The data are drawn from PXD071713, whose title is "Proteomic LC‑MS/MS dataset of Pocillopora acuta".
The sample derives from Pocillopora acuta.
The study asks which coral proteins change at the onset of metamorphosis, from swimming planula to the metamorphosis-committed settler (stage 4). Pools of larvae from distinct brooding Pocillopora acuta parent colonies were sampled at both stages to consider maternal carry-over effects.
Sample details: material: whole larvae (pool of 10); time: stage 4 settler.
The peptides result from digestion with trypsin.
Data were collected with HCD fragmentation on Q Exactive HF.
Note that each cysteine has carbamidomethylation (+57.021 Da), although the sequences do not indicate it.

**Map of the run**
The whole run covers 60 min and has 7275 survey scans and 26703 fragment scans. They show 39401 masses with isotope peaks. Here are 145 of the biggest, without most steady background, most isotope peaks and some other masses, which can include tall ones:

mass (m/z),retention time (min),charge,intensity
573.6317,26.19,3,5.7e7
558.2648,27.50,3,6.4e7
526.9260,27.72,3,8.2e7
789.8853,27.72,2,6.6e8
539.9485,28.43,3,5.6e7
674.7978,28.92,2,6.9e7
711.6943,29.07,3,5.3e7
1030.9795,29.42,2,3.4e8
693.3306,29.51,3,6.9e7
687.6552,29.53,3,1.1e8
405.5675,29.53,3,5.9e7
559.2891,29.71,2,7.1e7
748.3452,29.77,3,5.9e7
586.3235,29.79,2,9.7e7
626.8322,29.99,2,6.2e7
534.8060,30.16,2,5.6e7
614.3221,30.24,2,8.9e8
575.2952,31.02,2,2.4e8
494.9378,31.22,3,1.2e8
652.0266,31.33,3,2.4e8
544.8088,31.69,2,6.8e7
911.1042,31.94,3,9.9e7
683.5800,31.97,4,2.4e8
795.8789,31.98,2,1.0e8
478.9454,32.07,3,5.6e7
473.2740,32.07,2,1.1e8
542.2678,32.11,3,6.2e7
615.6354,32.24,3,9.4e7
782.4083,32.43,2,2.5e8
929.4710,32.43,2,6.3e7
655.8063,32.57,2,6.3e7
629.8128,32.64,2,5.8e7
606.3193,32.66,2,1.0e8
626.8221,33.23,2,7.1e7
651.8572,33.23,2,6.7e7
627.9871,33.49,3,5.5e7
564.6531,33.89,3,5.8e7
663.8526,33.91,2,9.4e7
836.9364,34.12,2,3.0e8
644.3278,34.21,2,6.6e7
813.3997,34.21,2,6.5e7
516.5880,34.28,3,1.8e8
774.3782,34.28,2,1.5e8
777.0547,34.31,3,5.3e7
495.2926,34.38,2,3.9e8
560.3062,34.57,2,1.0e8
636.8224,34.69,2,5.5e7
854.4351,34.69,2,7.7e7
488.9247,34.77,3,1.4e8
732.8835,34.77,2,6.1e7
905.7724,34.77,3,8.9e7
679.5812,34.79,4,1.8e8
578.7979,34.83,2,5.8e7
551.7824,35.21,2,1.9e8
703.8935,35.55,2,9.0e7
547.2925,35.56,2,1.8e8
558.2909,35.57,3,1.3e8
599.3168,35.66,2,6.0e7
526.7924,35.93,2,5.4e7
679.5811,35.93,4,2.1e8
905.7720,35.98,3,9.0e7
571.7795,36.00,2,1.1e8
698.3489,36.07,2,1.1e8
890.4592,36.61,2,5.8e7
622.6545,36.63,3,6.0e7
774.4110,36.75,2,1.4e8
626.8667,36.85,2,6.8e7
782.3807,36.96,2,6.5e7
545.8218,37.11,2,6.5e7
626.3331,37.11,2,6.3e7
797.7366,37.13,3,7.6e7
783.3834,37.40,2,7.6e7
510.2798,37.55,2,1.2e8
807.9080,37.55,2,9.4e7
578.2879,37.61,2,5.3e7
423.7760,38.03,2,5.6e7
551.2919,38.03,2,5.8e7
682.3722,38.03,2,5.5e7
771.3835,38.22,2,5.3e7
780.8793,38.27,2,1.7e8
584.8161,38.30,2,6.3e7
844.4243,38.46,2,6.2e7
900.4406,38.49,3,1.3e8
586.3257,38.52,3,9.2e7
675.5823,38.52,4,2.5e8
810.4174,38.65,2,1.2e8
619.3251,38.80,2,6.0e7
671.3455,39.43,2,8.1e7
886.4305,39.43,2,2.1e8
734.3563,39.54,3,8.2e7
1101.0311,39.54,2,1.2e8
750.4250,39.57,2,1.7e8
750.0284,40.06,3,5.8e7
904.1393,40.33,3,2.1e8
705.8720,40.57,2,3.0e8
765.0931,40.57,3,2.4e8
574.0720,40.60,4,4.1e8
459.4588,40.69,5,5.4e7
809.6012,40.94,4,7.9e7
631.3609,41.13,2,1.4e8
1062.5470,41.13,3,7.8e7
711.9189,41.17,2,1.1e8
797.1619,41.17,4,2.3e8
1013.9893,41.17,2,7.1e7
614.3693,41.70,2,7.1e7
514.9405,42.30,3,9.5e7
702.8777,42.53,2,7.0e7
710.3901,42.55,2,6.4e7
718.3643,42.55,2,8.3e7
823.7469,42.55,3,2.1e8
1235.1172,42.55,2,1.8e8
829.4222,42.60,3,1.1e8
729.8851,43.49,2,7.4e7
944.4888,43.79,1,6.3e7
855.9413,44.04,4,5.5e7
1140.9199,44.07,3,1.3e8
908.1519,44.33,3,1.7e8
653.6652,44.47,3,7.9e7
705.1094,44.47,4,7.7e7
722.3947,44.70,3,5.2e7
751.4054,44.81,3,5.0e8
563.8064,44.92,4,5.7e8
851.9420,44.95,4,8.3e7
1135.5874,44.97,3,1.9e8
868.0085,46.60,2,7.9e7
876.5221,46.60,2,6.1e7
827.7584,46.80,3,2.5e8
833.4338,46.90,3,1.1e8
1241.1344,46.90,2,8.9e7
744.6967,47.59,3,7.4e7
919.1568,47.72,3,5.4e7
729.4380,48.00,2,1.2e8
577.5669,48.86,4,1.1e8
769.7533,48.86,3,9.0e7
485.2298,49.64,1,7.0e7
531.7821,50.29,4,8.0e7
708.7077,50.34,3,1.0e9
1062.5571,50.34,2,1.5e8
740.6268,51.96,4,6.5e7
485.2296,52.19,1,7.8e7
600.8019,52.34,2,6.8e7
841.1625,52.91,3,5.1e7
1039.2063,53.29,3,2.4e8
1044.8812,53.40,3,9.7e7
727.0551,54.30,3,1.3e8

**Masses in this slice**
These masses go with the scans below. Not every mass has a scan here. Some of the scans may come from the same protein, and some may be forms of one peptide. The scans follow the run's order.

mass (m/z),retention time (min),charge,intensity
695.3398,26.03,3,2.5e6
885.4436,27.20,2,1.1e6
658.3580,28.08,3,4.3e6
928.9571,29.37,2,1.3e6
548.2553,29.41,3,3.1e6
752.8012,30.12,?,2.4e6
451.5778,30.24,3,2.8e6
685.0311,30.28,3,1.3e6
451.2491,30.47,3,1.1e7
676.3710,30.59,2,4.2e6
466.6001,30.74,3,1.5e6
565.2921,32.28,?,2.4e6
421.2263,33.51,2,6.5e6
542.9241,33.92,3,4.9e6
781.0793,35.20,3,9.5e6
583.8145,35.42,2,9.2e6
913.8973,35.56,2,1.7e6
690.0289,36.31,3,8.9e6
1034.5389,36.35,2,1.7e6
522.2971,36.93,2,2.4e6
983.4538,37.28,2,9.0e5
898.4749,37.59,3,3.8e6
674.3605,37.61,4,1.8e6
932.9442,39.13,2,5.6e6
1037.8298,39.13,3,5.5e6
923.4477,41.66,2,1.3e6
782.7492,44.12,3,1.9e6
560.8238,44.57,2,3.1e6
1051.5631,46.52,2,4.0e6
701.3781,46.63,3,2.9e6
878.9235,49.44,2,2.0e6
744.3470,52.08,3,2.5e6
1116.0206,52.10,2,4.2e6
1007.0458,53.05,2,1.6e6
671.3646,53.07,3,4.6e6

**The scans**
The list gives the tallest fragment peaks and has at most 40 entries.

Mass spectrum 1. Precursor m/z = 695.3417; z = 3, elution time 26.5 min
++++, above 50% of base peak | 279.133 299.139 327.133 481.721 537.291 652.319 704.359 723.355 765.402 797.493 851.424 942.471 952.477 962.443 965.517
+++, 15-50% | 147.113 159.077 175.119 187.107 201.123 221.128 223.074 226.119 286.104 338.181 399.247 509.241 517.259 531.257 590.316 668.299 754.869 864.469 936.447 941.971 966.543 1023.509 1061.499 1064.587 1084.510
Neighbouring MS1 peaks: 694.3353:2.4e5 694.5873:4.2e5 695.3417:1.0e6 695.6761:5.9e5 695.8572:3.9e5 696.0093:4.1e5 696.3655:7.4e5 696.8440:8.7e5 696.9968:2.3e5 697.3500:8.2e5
Candidate: FKFHSEADVATFNDTVQK
Match probability: 90%
Ion assignments: 952.48 y8; 704.36 y6; 962.44 b8; 851.42 y7; 481.72 b8++; 1023.51 y9; 147.11 y1; 1061.50 b9; 590.32 y5; 531.26 b9++

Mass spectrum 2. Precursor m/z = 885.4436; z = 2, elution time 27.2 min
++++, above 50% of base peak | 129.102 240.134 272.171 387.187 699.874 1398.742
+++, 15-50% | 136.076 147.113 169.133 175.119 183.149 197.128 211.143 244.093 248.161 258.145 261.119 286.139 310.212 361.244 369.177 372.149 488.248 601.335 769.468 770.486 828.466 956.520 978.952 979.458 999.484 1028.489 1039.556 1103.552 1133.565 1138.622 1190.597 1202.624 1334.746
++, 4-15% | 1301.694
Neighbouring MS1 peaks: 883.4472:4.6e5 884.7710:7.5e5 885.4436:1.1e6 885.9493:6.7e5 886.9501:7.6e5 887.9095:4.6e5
Candidate: AGDQPVVMQ[Deamidated]NLKSEPR
Match probability: 65%
Lower-ranked matches: AGDQPVVMQN[Deamidated]LKSEPR [30%]
Ion assignments, taking the likeliest candidate: 272.17 y2; 699.87 y12++; 1398.74 y12; 1202.62 y10; 1103.55 y9; 488.25 y4; 244.09 b3; 372.15 b4; 175.12 y1; 1301.69 y11

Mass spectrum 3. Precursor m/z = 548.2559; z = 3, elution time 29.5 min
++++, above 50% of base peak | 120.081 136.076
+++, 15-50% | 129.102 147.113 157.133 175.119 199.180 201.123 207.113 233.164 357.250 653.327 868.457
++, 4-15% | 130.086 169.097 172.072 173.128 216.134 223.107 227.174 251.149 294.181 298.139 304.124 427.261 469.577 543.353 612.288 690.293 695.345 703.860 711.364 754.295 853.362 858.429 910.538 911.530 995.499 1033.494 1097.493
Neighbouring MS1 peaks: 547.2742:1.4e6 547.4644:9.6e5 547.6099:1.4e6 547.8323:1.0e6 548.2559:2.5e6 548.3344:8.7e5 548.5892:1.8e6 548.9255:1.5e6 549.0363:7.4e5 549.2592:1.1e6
Candidate: FLGNNPFVYM[Oxidation]HCK
Match probability: 90%
Ion assignments: 120.08 imm. F; 136.08 imm. Y; 129.10 y1-H2O; 233.16 a2; 147.11 y1; 754.30 y5; 1097.49 y8; 130.09 y1-NH3; 1033.49 y8-CH4SO; 853.36 y6

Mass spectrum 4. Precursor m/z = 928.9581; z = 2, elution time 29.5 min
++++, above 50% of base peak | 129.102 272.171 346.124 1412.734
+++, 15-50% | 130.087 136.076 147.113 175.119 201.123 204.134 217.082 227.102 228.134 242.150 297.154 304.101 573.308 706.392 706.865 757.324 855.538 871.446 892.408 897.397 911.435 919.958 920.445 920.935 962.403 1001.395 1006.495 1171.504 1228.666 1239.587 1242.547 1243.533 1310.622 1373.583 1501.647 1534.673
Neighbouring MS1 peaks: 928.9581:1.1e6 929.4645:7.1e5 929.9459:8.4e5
Candidate: KLLQMAGIEDCYTSAR via the M+1 peak
Match probability: 90%
Ion assignments: 136.08 imm. Y; 175.12 y1; 1242.55 y11; 1171.50 y10; 1373.58 y12; 919.96 parent-NH3++; 1001.40 y8; 757.32 y6; 242.15 int AGI; 1501.65 y13

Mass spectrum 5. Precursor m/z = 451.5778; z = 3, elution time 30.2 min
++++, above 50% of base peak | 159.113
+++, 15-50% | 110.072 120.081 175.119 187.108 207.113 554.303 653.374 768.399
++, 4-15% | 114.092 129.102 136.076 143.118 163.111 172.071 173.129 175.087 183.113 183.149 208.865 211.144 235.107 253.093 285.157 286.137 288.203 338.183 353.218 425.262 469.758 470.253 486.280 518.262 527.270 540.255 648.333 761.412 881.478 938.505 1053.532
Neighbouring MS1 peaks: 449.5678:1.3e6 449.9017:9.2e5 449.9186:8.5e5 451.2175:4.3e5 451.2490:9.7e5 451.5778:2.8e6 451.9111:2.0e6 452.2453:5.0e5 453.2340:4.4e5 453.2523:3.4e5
Candidate: SVLN[Deamidated]GLDVEHIR
Match probability: 99%
Ion assignments: 159.11 a2; 768.40 y6; 187.11 b2; 554.30 y4; 653.37 y5; 175.12 y1; 110.07 imm. H; 938.51 y8; 527.27 y9++; 1053.53 y9; 425.26 y3; 288.20 y2; 469.76 y8++; 518.26 y9-H2O++; 881.48 y7; 286.14 int LN[Deamidated]G

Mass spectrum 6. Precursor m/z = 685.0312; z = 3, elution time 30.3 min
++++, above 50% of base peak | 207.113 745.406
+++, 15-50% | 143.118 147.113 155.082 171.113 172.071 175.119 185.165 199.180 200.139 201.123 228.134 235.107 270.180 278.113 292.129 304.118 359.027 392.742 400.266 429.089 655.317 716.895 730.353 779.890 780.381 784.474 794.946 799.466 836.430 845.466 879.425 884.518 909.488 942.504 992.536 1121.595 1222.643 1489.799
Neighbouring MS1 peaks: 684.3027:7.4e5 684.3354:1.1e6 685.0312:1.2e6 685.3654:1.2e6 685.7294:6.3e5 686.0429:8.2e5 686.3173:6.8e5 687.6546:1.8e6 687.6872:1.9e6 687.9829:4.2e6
Candidate: SFGATVGPITESTRPIYQK via the M+1 peak
Match probability: 99%
Ion assignments: 207.11 a2; 745.41 y13++; 1222.64 y10; 292.13 b3; 716.90 y12++; 235.11 b2; 147.11 y1; 201.12 int TV; 1489.80 y13; 155.08 int GP; 909.49 y17++; 794.95 y14++; 845.47 y15++; 1121.60 y9

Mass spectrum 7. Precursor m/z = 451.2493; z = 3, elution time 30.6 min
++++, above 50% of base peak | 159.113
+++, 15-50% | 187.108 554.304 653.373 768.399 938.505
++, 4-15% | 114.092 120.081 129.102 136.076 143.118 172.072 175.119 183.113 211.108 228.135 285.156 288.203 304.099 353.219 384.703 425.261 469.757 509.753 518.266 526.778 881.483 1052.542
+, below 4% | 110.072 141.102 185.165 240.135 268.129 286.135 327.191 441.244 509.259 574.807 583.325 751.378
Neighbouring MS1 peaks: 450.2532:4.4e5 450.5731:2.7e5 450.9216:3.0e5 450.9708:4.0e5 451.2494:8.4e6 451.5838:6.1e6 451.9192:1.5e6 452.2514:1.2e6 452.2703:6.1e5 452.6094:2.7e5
Compared with scan 5, the neutral mass is about 0.99 Da lighter. Recurring here: scan 5's y2, y3, y4, y5, y6, y7, y8 and y8++. Moved by the same mass, divided by the ion's charge: that scan's y9 to 1052.54, y9++ to 526.78.
Candidate: SVLNGLDVEHIR
Match probability: 99%
Ion assignments: 159.11 a2; 768.40 y6; 187.11 b2; 554.30 y4; 938.51 y8; 653.37 y5; 425.26 y3; 175.12 y1; 285.16 int LNG; 172.07 int NG; 469.76 y8++; 228.14 int LN; 881.48 y7; 518.27 y9-NH3++; 288.20 y2; 526.78 y9++; 1052.54 y9; 384.70 y6++; 110.07 imm. H; 441.24 y7++; 574.81 y10-NH3++; 327.19 y5++; 751.38 y6-NH3; 583.33 y10++

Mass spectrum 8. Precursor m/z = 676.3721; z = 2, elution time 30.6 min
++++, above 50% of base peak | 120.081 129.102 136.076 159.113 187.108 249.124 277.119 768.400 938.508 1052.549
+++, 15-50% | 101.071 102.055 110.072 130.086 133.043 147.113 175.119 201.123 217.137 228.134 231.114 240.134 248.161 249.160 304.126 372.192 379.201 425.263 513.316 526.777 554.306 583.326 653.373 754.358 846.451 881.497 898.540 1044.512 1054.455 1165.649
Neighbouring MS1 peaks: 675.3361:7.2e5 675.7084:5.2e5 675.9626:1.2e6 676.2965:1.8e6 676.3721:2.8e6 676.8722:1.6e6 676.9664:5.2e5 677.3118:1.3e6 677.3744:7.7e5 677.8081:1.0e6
The same neutral mass as scan 7, in a different charge state and at about the same time. Shared peaks include that scan's y3, y4, y5, y6, y8, y9, y9++ and y10++.
Candidate: SVLNGLDVEHIR
Match probability: 99%
Ion assignments: 159.11 a2; 1052.55 y9; 187.11 b2; 768.40 y6; 938.51 y8; 175.12 y1; 653.37 y5; 110.07 imm. H; 228.13 int LN; 583.33 y10++; 554.31 y4; 425.26 y3; 102.06 imm. E; 526.78 y9++

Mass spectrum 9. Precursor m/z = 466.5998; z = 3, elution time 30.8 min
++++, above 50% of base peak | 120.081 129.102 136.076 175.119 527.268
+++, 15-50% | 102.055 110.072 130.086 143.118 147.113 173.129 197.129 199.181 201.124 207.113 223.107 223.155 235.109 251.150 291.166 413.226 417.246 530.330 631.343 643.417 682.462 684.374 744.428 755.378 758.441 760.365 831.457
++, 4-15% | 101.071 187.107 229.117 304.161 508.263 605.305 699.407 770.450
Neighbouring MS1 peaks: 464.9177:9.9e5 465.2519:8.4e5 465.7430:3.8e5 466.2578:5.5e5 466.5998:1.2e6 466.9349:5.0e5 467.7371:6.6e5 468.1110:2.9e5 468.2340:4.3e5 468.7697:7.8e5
Candidate: RAGQNLDLLLER
Match probability: 99%
Ion assignments: 527.27 b5; 175.12 y1; 758.44 y6; 417.25 y3; 755.38 b7; 530.33 y4; 643.42 y5; 413.23 b4; 102.06 imm. E; 101.07 imm. Q; 304.16 y2

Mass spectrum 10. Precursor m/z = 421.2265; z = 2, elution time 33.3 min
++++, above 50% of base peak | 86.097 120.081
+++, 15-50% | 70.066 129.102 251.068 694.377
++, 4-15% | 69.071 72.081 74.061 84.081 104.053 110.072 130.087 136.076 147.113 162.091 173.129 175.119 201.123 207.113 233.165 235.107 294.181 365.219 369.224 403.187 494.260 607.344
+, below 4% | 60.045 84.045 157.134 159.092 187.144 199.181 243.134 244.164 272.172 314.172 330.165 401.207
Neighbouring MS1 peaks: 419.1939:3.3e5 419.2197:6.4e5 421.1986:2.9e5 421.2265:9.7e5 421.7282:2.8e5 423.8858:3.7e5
Candidate: FSLEAFK
Match probability: 99%
Ion assignments: 120.08 imm. F; 86.10 imm. L/I; 694.38 y6; 129.10 y1-H2O; 207.11 a2; 84.08 imm. K-NH3; 147.11 y1; 607.34 y5; 294.18 y2; 365.22 y3; 173.13 int SL-CO; 235.11 b2; 201.12 int SL; 130.09 y1-NH3; 494.26 y4; 314.17 int LEA; 243.13 int LE; 84.05 imm. E-H2O; 60.05 imm. S; 330.17 int SLE

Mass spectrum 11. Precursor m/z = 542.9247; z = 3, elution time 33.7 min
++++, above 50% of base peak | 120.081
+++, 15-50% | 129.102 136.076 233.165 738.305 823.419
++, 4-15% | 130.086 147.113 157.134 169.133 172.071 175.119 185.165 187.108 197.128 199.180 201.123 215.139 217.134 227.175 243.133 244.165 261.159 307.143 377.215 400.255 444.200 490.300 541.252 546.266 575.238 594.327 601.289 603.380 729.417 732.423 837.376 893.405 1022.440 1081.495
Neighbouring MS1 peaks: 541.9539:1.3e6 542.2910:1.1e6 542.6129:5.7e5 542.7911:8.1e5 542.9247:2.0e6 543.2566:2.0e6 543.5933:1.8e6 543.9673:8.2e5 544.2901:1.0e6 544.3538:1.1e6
Relative to scan 3, the neutral mass is about 15.99 Da lighter. Recurring here: scan 3's y1. Shifted by that mass: that scan's y5 to 738.31, y6 to 837.38, y8 to 1081.50.
Candidate: FLGNNPFVYMHCK
Match probability: 99%
Ion assignments: 120.08 imm. F; 233.17 a2; 136.08 imm. Y; 129.10 y1-H2O; 738.31 y5; 837.38 y6; 1081.50 y8; 147.11 y1; 444.20 y3; 541.25 y8++; 261.16 b2; 307.14 y2; 130.09 y1-NH3; 172.07 int GN; 546.27 b5; 575.24 y4
Likely interfering peptide: ERDSIYEELLTTR, 3+, precursor 542.28. Ions: 175.12 y1; 377.22 y3; 490.30 y4; 601.29 b5; 603.38 y5; 732.42 y6; 893.41 b7; 1022.44 b8

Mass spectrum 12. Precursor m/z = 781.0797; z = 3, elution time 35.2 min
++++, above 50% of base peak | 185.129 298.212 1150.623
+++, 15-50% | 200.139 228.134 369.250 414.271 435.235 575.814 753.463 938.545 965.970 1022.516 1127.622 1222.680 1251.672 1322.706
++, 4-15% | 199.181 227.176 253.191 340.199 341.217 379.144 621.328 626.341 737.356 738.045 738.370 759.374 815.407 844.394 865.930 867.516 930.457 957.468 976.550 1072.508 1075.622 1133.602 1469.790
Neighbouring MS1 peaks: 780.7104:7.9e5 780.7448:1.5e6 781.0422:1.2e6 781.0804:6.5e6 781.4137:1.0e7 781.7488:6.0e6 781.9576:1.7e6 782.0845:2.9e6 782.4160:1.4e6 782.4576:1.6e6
Candidate: LAILAETCFATPDANPNKPGLK
Match probability: 99%
Ion assignments: 1150.62 y11; 298.21 b3; 185.13 b2; 414.27 y4; 753.46 y7; 1251.67 y12; 1322.71 y13; 965.97 y18++; 575.81 y11++; 1022.52 y19++; 369.25 int AILA; 938.55 y9; 199.18 int IL-CO; 957.47 y18-NH3++; 227.18 int IL; 865.93 y16++; 340.20 int PNK; 1469.79 y14; 1133.60 y11-NH3; 815.41 y15++; 626.34 y12++; 930.46 y17++; 379.14 int CFA
Likely interfering peptide: NILFVINKPDVYK, 2+, precursor 781.95. Ions: 228.13 b2; 341.22 b3; 621.33 y5; 976.55 y8; 1075.62 y9; 1222.68 y10

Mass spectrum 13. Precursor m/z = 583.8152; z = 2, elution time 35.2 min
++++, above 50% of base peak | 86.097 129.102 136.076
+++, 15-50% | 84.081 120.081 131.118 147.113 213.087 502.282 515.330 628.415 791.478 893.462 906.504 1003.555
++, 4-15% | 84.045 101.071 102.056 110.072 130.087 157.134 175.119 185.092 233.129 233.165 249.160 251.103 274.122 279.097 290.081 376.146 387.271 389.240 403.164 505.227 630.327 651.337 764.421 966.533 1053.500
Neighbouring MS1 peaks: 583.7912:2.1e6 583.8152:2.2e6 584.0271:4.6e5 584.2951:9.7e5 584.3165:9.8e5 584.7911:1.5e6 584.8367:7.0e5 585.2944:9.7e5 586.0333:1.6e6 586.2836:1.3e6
Candidate: YPDYLQIVR
Match probability: 99%
Ion assignments: 86.10 imm. L/I; 136.08 imm. Y; 906.50 y7; 502.28 y8++; 791.48 y6; 213.09 int PD; 628.42 y5; 515.33 y4; 1003.56 y8; 175.12 y1; 376.15 b3; 185.09 int PD-CO; 233.13 a2; 279.10 int DY; 251.10 int DY-CO; 84.05 imm. Q-NH3; 387.27 y3; 101.07 imm. Q
Likely interfering peptide: LCEIFDLEK, 2+, precursor 583.79. Ions: 147.11 y1; 274.12 b2; 389.24 y3; 403.16 b3; 651.34 y5; 764.42 y6; 893.46 y7

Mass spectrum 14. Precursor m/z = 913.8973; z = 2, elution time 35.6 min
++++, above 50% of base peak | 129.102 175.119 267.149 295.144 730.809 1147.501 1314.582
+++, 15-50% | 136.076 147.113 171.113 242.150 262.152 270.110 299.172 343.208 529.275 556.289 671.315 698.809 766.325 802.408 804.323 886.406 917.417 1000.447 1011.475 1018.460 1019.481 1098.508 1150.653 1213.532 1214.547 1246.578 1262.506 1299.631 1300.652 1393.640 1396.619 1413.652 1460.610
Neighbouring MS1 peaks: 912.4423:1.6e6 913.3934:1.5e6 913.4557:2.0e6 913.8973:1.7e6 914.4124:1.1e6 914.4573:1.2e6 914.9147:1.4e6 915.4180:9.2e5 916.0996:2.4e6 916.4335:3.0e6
Candidate: FFAPTDM[Oxidation]NSQDFFSR via the M+1 peak
Match probability: 99%
Ion assignments: 730.81 y12++; 267.15 a2; 295.14 b2; 175.12 y1; 1396.62 y12-CH4SO; 556.29 y4; 698.81 y12-CH4SO++; 1000.45 y8; 886.41 y7; 1460.61 y12; 671.32 y5; 1262.51 y10; 766.33 y13++; 262.15 y2

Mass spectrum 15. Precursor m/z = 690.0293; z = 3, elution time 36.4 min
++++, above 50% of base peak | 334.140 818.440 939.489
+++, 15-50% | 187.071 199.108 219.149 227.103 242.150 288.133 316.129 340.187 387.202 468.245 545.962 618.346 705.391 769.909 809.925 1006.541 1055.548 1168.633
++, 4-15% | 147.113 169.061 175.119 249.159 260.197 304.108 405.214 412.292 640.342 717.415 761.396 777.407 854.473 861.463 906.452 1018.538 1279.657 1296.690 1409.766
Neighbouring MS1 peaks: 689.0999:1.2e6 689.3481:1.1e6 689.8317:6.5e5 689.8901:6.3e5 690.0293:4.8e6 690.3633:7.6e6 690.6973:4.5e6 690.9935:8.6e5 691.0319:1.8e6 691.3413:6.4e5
Candidate: EGFVPELQLNSHVTEQLK
Match probability: 99%
Ion assignments: 818.44 y14++; 334.14 b3; 227.10 int PE; 187.07 b2; 1055.55 y9; 705.39 y12++; 618.35 y5; 1168.63 y10; 340.19 int PEL; 468.25 int PELQ; 809.93 y14-NH3++; 199.11 int PE-CO; 242.15 int LQ; 316.13 b3-H2O; 769.91 y13++; 717.42 y6; 147.11 y1; 1296.69 y11; 854.47 y7; 260.20 y2; 169.06 b2-H2O; 1279.66 y11-NH3; 1409.77 y12; 761.40 y13-NH3++

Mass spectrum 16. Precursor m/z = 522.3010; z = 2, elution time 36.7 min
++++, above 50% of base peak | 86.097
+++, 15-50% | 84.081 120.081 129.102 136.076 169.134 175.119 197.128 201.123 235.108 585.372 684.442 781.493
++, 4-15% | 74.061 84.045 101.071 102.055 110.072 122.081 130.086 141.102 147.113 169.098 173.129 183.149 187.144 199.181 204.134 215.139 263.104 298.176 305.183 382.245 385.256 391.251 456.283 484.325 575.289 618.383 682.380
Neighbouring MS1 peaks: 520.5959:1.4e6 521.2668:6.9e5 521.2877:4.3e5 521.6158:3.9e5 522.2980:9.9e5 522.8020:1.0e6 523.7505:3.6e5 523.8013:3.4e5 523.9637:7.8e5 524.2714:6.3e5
Candidate: DFPVTVPLR
Match probability: 90%
Ion assignments: 86.10 imm. L/I; 585.37 y5; 120.08 imm. F; 169.13 int PV-CO; 235.11 a2; 781.49 y7; 201.12 int VT; 197.13 int PV; 684.44 y6; 175.12 y1; 173.13 int VT-CO; 391.25 y7++; 385.26 y3; 74.06 imm. T; 484.33 y4; 382.25 y7-H2O++; 298.18 int PVT; 263.10 b2

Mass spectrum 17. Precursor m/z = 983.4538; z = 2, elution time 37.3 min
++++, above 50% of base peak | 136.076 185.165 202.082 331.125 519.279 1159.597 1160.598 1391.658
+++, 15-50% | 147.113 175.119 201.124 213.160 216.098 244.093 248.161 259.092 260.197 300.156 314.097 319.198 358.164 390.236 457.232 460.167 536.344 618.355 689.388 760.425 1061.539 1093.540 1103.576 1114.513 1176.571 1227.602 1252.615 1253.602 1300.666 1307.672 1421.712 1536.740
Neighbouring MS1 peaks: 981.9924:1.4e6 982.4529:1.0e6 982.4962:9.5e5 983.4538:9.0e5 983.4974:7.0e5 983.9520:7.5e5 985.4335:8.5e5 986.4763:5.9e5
Candidate: SNEELSQ[Deamidated]DEYTMYILK via the M+2 peak
Match probability: 70%
Lower-ranked matches: SNEELSQDEYTMYILK via the M+3 peak [15%]; none of these [15%]
Ion assignments, taking the likeliest candidate: 331.13 b3; 202.08 b2; 136.08 imm. Y; 147.11 y1; 390.24 int YIL; 460.17 b4; 260.20 y2; 314.10 b3-NH3; 536.34 y4

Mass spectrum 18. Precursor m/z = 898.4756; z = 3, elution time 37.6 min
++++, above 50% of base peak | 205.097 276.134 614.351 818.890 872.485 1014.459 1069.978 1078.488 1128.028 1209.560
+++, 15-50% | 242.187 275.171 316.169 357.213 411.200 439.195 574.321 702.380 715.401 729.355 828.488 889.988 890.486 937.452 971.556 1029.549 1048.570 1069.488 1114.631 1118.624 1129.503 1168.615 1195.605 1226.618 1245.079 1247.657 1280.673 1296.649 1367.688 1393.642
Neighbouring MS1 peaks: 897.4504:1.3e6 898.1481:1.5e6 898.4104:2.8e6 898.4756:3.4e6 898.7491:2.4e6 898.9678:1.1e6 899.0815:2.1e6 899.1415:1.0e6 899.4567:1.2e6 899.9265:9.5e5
Candidate: IKDPLEETKYDIEFVGIQGQEIK via the M+1 peak
Match probability: 90%
Ion assignments: 872.49 y8; 357.21 b3; 1118.62 y10; 1168.62 y20++; 971.56 y9; 702.38 y6; 574.32 y5; 275.17 b5-H2O++; 1247.66 y11; 242.19 b2

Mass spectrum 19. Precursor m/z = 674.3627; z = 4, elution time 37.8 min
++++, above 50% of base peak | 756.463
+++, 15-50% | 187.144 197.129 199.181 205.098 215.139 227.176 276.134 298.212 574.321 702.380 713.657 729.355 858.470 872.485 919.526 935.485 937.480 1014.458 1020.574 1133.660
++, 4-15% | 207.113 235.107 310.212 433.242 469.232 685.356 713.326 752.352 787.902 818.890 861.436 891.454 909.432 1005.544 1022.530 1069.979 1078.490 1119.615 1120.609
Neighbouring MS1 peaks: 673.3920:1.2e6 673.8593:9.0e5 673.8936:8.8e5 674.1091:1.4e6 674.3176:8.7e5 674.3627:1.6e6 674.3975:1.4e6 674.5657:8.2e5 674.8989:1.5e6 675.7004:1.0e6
Candidate: IKDPLEETKYDIEFVGIQGQEIK via the M+2 peak
Match probability: 60%
Lower-ranked matches: none of these [40%]
Ion assignments: 872.49 y8; 574.32 y5; 702.38 y6; 685.36 y6-NH3; 787.90 b13++; 861.44 b14++

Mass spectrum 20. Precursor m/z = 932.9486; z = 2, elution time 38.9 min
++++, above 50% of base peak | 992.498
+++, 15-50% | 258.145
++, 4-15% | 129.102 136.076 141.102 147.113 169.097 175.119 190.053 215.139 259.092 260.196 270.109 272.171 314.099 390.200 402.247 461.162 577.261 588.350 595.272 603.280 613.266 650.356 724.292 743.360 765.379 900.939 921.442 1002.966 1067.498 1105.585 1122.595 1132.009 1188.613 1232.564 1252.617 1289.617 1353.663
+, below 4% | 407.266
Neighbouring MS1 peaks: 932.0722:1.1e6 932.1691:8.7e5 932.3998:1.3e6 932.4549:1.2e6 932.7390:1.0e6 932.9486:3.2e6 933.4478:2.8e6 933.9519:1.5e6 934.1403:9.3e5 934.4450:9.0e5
Candidate: EIGPDTM[Oxidation]IPCFSVNIR
Match probability: 90%
Ion assignments: 992.50 y8; 1105.59 y9; 175.12 y1; 270.11 int GPD; 1252.62 y10; 595.27 b6-H2O; 215.14 a2; 588.35 y5; 1188.61 y10-CH4SO; 402.25 y3; 1353.66 y11

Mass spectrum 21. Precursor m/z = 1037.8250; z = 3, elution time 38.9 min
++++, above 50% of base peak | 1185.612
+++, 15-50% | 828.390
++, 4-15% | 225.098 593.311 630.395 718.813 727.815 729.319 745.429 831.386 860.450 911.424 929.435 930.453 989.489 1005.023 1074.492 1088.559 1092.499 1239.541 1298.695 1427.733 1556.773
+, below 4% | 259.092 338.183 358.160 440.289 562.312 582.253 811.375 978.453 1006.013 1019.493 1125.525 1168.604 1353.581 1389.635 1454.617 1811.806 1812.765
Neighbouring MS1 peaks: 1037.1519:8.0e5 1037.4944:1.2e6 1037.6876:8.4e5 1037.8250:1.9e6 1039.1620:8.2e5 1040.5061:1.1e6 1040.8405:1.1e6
Candidate: SHIEDFVTYM[Oxidation]NTVEEIPVEDDQIITR via the M+2 peak
Match probability: 99%
Ion assignments: 1185.61 y10; 828.39 b7; 989.49 y8; 593.31 y10++; 729.32 b6; 718.81 b12-H2O++; 1556.77 y13; 929.44 b8; 630.40 y5; 1298.70 y11; 911.42 b8-H2O; 1239.54 b10; 860.45 y7; 1092.50 b9; 1074.49 b9-H2O; 1088.56 y9; 1427.73 y12; 727.82 b12++; 225.10 b2; 745.43 y6; 582.25 b5; 259.09 int EE; 338.18 b3; 1125.53 b19++; 1353.58 b11; 358.16 int IED; 1454.62 b12

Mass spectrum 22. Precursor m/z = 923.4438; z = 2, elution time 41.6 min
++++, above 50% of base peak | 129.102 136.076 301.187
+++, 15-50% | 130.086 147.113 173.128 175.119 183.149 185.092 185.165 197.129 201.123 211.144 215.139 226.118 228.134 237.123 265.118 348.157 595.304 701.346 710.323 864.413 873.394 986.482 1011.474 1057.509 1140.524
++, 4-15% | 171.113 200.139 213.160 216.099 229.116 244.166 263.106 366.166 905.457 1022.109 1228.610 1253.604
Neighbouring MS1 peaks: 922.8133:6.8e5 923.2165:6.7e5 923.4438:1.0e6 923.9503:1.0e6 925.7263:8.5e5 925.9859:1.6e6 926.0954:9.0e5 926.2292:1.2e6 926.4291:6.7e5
Candidate: TYTLNLEFYGEVDPGK
Match probability: 90%
Ion assignments: 136.08 imm. Y; 129.10 y1-H2O; 301.19 y3; 237.12 a2; 147.11 y1; 265.12 b2; 228.13 int LN; 1140.52 y10; 1011.47 y9; 197.13 int TL-H2O; 215.14 int TL; 701.35 y7; 348.16 b3-H2O; 130.09 y1-NH3; 864.41 y8; 1253.60 y11; 366.17 b3; 200.14 int LN-CO

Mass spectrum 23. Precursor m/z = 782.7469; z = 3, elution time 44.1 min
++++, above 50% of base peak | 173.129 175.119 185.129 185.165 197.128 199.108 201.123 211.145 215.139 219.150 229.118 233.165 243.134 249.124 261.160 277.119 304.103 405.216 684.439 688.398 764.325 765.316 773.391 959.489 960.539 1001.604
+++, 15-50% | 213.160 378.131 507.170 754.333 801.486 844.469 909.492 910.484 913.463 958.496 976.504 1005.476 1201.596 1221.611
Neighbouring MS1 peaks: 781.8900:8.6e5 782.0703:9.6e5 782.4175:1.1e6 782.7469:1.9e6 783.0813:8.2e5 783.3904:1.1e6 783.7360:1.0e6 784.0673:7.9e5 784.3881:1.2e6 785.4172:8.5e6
Candidate: DKIFLTIELADCQNPDIVLK via the M+1 peak
Match probability: 25%
Lower-ranked matches: DKIFLTIELADCQN[Deamidated]PDIVLK [10%]; none of these [65%]
Ion assignments, taking the likeliest candidate: 960.54 b8; 684.44 y6; 909.49 y8-NH3; 1201.60 y10

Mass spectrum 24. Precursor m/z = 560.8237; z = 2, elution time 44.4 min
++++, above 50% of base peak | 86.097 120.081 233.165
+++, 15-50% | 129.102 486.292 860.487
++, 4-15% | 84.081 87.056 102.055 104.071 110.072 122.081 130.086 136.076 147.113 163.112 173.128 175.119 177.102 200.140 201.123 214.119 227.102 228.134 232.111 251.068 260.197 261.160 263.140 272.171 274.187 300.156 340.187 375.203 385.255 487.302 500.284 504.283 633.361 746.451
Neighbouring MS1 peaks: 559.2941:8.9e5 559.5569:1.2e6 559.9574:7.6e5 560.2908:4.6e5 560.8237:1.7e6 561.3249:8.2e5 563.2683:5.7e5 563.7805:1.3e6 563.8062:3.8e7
Candidate: FINLFPEIK
Match probability: 99%
Ion assignments: 86.10 imm. L/I; 120.08 imm. F; 233.17 a2; 486.29 y4; 860.49 y7; 129.10 y1-H2O; 633.36 y5; 375.20 b3; 84.08 imm. K-NH3; 261.16 b2; 228.13 int IN; 200.14 int IN-CO; 260.20 y2; 227.10 int PE; 340.19 int PEI; 147.11 y1; 87.06 imm. N; 102.06 imm. E; 746.45 y6; 130.09 y1-NH3

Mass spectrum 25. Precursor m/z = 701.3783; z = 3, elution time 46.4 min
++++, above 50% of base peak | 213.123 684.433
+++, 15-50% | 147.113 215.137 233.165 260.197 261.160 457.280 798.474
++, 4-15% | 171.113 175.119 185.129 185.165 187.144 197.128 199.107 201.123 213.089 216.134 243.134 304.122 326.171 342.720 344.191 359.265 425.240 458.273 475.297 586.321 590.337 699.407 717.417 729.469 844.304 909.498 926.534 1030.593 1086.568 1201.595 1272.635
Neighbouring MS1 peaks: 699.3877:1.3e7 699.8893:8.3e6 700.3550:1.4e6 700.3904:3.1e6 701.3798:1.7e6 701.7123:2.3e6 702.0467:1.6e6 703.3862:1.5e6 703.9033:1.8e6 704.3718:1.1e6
Candidate: IFLTIELADCQNPDIVLK
Match probability: 99%
Ion assignments: 684.43 y6; 233.17 a2; 261.16 b2; 798.47 y7; 147.11 y1; 457.28 b4-H2O; 260.20 y2; 243.13 int IE; 359.27 y3; 326.17 int PDI; 185.13 int LA; 699.41 b6-H2O; 926.53 y8; 425.24 int PDIV; 1201.60 y10; 1086.57 y9; 717.42 b6; 909.50 y8-NH3; 213.09 int PD; 475.30 b4; 342.72 y6++; 1272.64 y11

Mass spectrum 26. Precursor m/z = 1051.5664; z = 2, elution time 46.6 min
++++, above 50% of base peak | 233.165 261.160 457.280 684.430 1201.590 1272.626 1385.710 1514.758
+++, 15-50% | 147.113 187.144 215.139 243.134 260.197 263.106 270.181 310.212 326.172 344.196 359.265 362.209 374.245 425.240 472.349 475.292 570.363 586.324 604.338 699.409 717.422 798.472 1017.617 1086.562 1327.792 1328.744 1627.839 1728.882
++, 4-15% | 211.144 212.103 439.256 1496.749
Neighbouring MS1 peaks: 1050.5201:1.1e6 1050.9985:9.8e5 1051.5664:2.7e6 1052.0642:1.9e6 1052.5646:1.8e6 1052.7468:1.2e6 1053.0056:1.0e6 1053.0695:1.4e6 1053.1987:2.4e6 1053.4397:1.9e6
The same neutral mass as scan 25, in a different charge state and at about the same time. Recurring here: scan 25's y1, y2, y3, y6, y7, y9, y10 and y11.
Candidate: IFLTIELADCQNPDIVLK
Match probability: 99%
Ion assignments: 261.16 b2; 684.43 y6; 1272.63 y11; 457.28 b4-H2O; 1201.59 y10; 1514.76 y13; 1385.71 y12; 233.17 a2; 359.27 y3; 1086.56 y9; 475.29 b4; 344.20 int FLT-H2O; 260.20 y2; 215.14 int LT; 699.41 b6-H2O; 798.47 y7; 570.36 b5-H2O; 374.25 b3; 147.11 y1; 1627.84 y14; 717.42 b6; 1728.88 y15; 472.35 y4; 326.17 int PDI; 187.14 int LT-CO; 362.21 int FLT; 243.13 int IE; 425.24 int PDIV; 1496.75 y13-H2O; 212.10 int NP

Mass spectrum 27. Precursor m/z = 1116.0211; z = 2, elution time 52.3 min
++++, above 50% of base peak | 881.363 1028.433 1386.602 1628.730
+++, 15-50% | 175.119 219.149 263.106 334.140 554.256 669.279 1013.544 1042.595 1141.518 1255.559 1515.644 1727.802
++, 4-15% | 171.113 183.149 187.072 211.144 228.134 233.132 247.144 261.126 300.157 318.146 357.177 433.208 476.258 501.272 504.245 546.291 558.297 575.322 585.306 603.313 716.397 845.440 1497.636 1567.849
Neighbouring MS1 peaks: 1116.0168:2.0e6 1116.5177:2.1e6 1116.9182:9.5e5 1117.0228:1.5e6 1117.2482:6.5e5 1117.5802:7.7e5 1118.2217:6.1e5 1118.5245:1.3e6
Candidate: GLGEFVLEMNIFPDDSYER
Match probability: 99%
Ion assignments: 881.36 y7; 1028.43 y8; 1628.73 y13; 1386.60 y11; 1515.64 y12; 554.26 y4; 1255.56 y10; 669.28 y5; 1141.52 y9; 334.14 int GEF; 175.12 y1; 1727.80 y14; 219.15 int FV-CO; 603.31 b6; 575.32 a6; 357.18 b4; 433.21 int GEFV; 187.07 int GE; 247.14 int FV; 504.25 b5; 228.13 b3; 585.31 b6-H2O; 300.16 int LGE; 171.11 b2; 716.40 b7; 1497.64 y12-H2O; 845.44 b8

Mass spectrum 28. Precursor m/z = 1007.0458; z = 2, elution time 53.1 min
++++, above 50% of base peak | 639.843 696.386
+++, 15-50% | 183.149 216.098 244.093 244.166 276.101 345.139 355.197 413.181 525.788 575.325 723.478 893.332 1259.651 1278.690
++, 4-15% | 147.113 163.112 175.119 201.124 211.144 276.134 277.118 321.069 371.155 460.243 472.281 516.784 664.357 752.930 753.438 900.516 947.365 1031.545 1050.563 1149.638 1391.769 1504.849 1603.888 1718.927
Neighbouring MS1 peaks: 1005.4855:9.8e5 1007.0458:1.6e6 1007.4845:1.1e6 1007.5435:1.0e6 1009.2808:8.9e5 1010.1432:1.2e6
Candidate: SSRPHVATTLVELLVDQF via the M+1 peak
Match probability: 90%
Ion assignments: 639.84 b12++; 696.39 b13++; 1278.69 b12; 575.33 b11++; 216.10 int DQ-CO; 525.79 b10++; 244.09 int DQ; 753.44 b14++ iso1; 752.93 b14++; 277.12 y2-NH3; 1149.64 b11; 1504.85 b14; 1391.77 b13; 276.13 y2-H2O; 516.78 b10-H2O++; 1718.93 b16; 1050.56 b10; 460.24 b9-H2O++; 664.36 b6

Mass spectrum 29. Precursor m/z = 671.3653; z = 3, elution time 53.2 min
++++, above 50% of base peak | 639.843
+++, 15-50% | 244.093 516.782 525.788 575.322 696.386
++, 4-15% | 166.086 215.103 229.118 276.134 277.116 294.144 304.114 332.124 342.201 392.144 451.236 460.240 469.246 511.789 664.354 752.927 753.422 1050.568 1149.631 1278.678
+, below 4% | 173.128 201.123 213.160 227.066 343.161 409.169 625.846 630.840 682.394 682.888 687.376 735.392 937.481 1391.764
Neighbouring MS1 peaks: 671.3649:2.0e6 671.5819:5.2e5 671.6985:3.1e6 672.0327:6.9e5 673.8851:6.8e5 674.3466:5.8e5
Candidate: SSRPHVATTLVELLVDQF
Match probability: 99%
Ion assignments: 639.84 b12++; 696.39 b13++; 575.32 b11++; 525.79 b10++; 516.78 b10-H2O++; 244.09 int DQ; 460.24 b9-H2O++; 277.12 y2-NH3; 469.25 b9++; 1278.68 b12; 276.13 y2-H2O; 392.14 y3-NH3; 166.09 y1; 1050.57 b10; 753.42 b14++ iso1; 752.93 b14++; 215.10 int VD; 342.20 int LVE; 664.35 b6; 1149.63 b11; 294.14 y2; 229.12 int VE; 630.84 b12-H2O++; 1391.76 b13; 201.12 int VE-CO; 735.39 b7; 343.16 int VDQ; 937.48 b9; 687.38 b13-H2O++; 213.16 int LV; 409.17 y3

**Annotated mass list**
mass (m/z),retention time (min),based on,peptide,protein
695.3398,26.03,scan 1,FKFHSEADVATFNDTVQK,Uncharacterized protein (A0A3M6T845)
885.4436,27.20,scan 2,AGDQPVVMQ[Deamidated]NLKSEPR (site uncertain),Uncharacterized protein (A0A3M6T845)
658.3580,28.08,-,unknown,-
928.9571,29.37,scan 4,KLLQMAGIEDCYTSAR via the M+1 peak,Small ribosomal subunit protein uS5 (A0A3M6TJ54)
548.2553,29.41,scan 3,FLGNNPFVYM[Oxidation]HCK,ZP domain-containing protein (A0A3M6UFF7)
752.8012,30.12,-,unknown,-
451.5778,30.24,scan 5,SVLN[Deamidated]GLDVEHIR,ZP domain-containing protein (A0A3M6UFF7)
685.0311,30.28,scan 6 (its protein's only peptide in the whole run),SFGATVGPITESTRPIYQK via the M+1 peak,LEM domain-containing protein (A0A3M6V778) (rests on one peptide)
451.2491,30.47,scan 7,SVLNGLDVEHIR,ZP domain-containing protein (A0A3M6UFF7)
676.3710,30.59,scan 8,SVLNGLDVEHIR,ZP domain-containing protein (A0A3M6UFF7)
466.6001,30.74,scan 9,RAGQNLDLLLER,PDZ domain-containing protein (A0A3M6UEJ3)
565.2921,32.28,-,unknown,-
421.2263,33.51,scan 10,FSLEAFK,ZP domain-containing protein (A0A3M6UFF7)
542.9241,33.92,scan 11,FLGNNPFVYMHCK,ZP domain-containing protein (A0A3M6UFF7)
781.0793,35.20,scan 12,LAILAETCFATPDANPNKPGLK,ZP domain-containing protein (A0A3M6UFF7)
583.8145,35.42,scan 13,YPDYLQIVR,Uncharacterized protein (A0A3M6T845)
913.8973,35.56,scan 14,FFAPTDM[Oxidation]NSQDFFSR via the M+1 peak,AP-2 complex subunit alpha (A0A3M6TN66)
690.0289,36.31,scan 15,EGFVPELQLNSHVTEQLK,Uncharacterized protein (A0A3M6T845)
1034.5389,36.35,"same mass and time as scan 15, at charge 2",EGFVPELQLNSHVTEQLK,Uncharacterized protein (A0A3M6T845)
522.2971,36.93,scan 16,DFPVTVPLR,ZP domain-containing protein (A0A3M6UFF7)
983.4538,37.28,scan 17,SNEELSQ[Deamidated]DEYTMYILK via the M+2 peak (uncertain),Uncharacterized protein (A0A3M6T845)
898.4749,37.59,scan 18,IKDPLEETKYDIEFVGIQGQEIK via the M+1 peak,Uncharacterized protein (A0A3M6T845)
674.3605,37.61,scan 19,IKDPLEETKYDIEFVGIQGQEIK via the M+2 peak (uncertain),"Uncharacterized protein (A0A3M6T845), if the peptide is right"
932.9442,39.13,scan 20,EIGPDTM[Oxidation]IPCFSVNIR,Uncharacterized protein (A0A3M6T845)
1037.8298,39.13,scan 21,SHIEDFVTYM[Oxidation]NTVEEIPVEDDQIITR via the M+2 peak,ZP domain-containing protein (A0A3M6UFF7)
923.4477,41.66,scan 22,TYTLNLEFYGEVDPGK,CS domain-containing protein (A0AAU9WVX3)
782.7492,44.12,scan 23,DKIFLTIELADCQNPDIVLK via the M+1 peak (only a guess),"CS domain-containing protein (A0AAU9WVX3), if the peptide is right"
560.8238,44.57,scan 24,FINLFPEIK,AP-2 complex subunit alpha (A0A3M6TN66)
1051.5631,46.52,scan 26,IFLTIELADCQNPDIVLK,CS domain-containing protein (A0AAU9WVX3)
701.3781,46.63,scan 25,IFLTIELADCQNPDIVLK,CS domain-containing protein (A0AAU9WVX3)
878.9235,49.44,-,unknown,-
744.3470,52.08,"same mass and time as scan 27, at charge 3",GLGEFVLEMNIFPDDSYER,ZP domain-containing protein (A0A3M6UFF7)
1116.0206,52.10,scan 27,GLGEFVLEMNIFPDDSYER,ZP domain-containing protein (A0A3M6UFF7)
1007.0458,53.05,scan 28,SSRPHVATTLVELLVDQF via the M+1 peak,AP-2 complex subunit alpha (A0A3M6TN66)
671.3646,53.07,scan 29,SSRPHVATTLVELLVDQF,AP-2 complex subunit alpha (A0A3M6TN66)

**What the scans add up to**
- Scans 1, 2, 13, 15, 17, 18 and 20: 7 peptides of Uncharacterized protein (pdam_00012807, A0A3M6T845, Pocillopora damicornis). These scans cover residues 14-31, 178-209, 356-389, 469-477 and 519-541 of its 985 residues. Scan 19 may belong here too.
- Scans 3, 5, 7, 8, 10, 11, 12, 16, 21 and 27: 7 peptides of ZP domain-containing protein (pdam_00019563, A0A3M6UFF7, Pocillopora damicornis). These scans cover residues 91-102, 133-158, 194-212, 218-226, 242-263 and 290-309 of its 424 residues.
- Scans 14, 24, 28 and 29: 3 peptides of AP-2 complex subunit alpha (pdam_00005105, A0A3M6TN66, Pocillopora damicornis). These scans cover residues 460-468, 765-779 and 861-878 of its 878 residues.
- Scans 22, 25 and 26: 2 peptides of CS domain-containing protein (PMEA_00012885, A0AAU9WVX3, Pocillopora meandrina). These scans cover residues 17-34 and 50-65 of its 166 residues. Scan 23 may belong here too.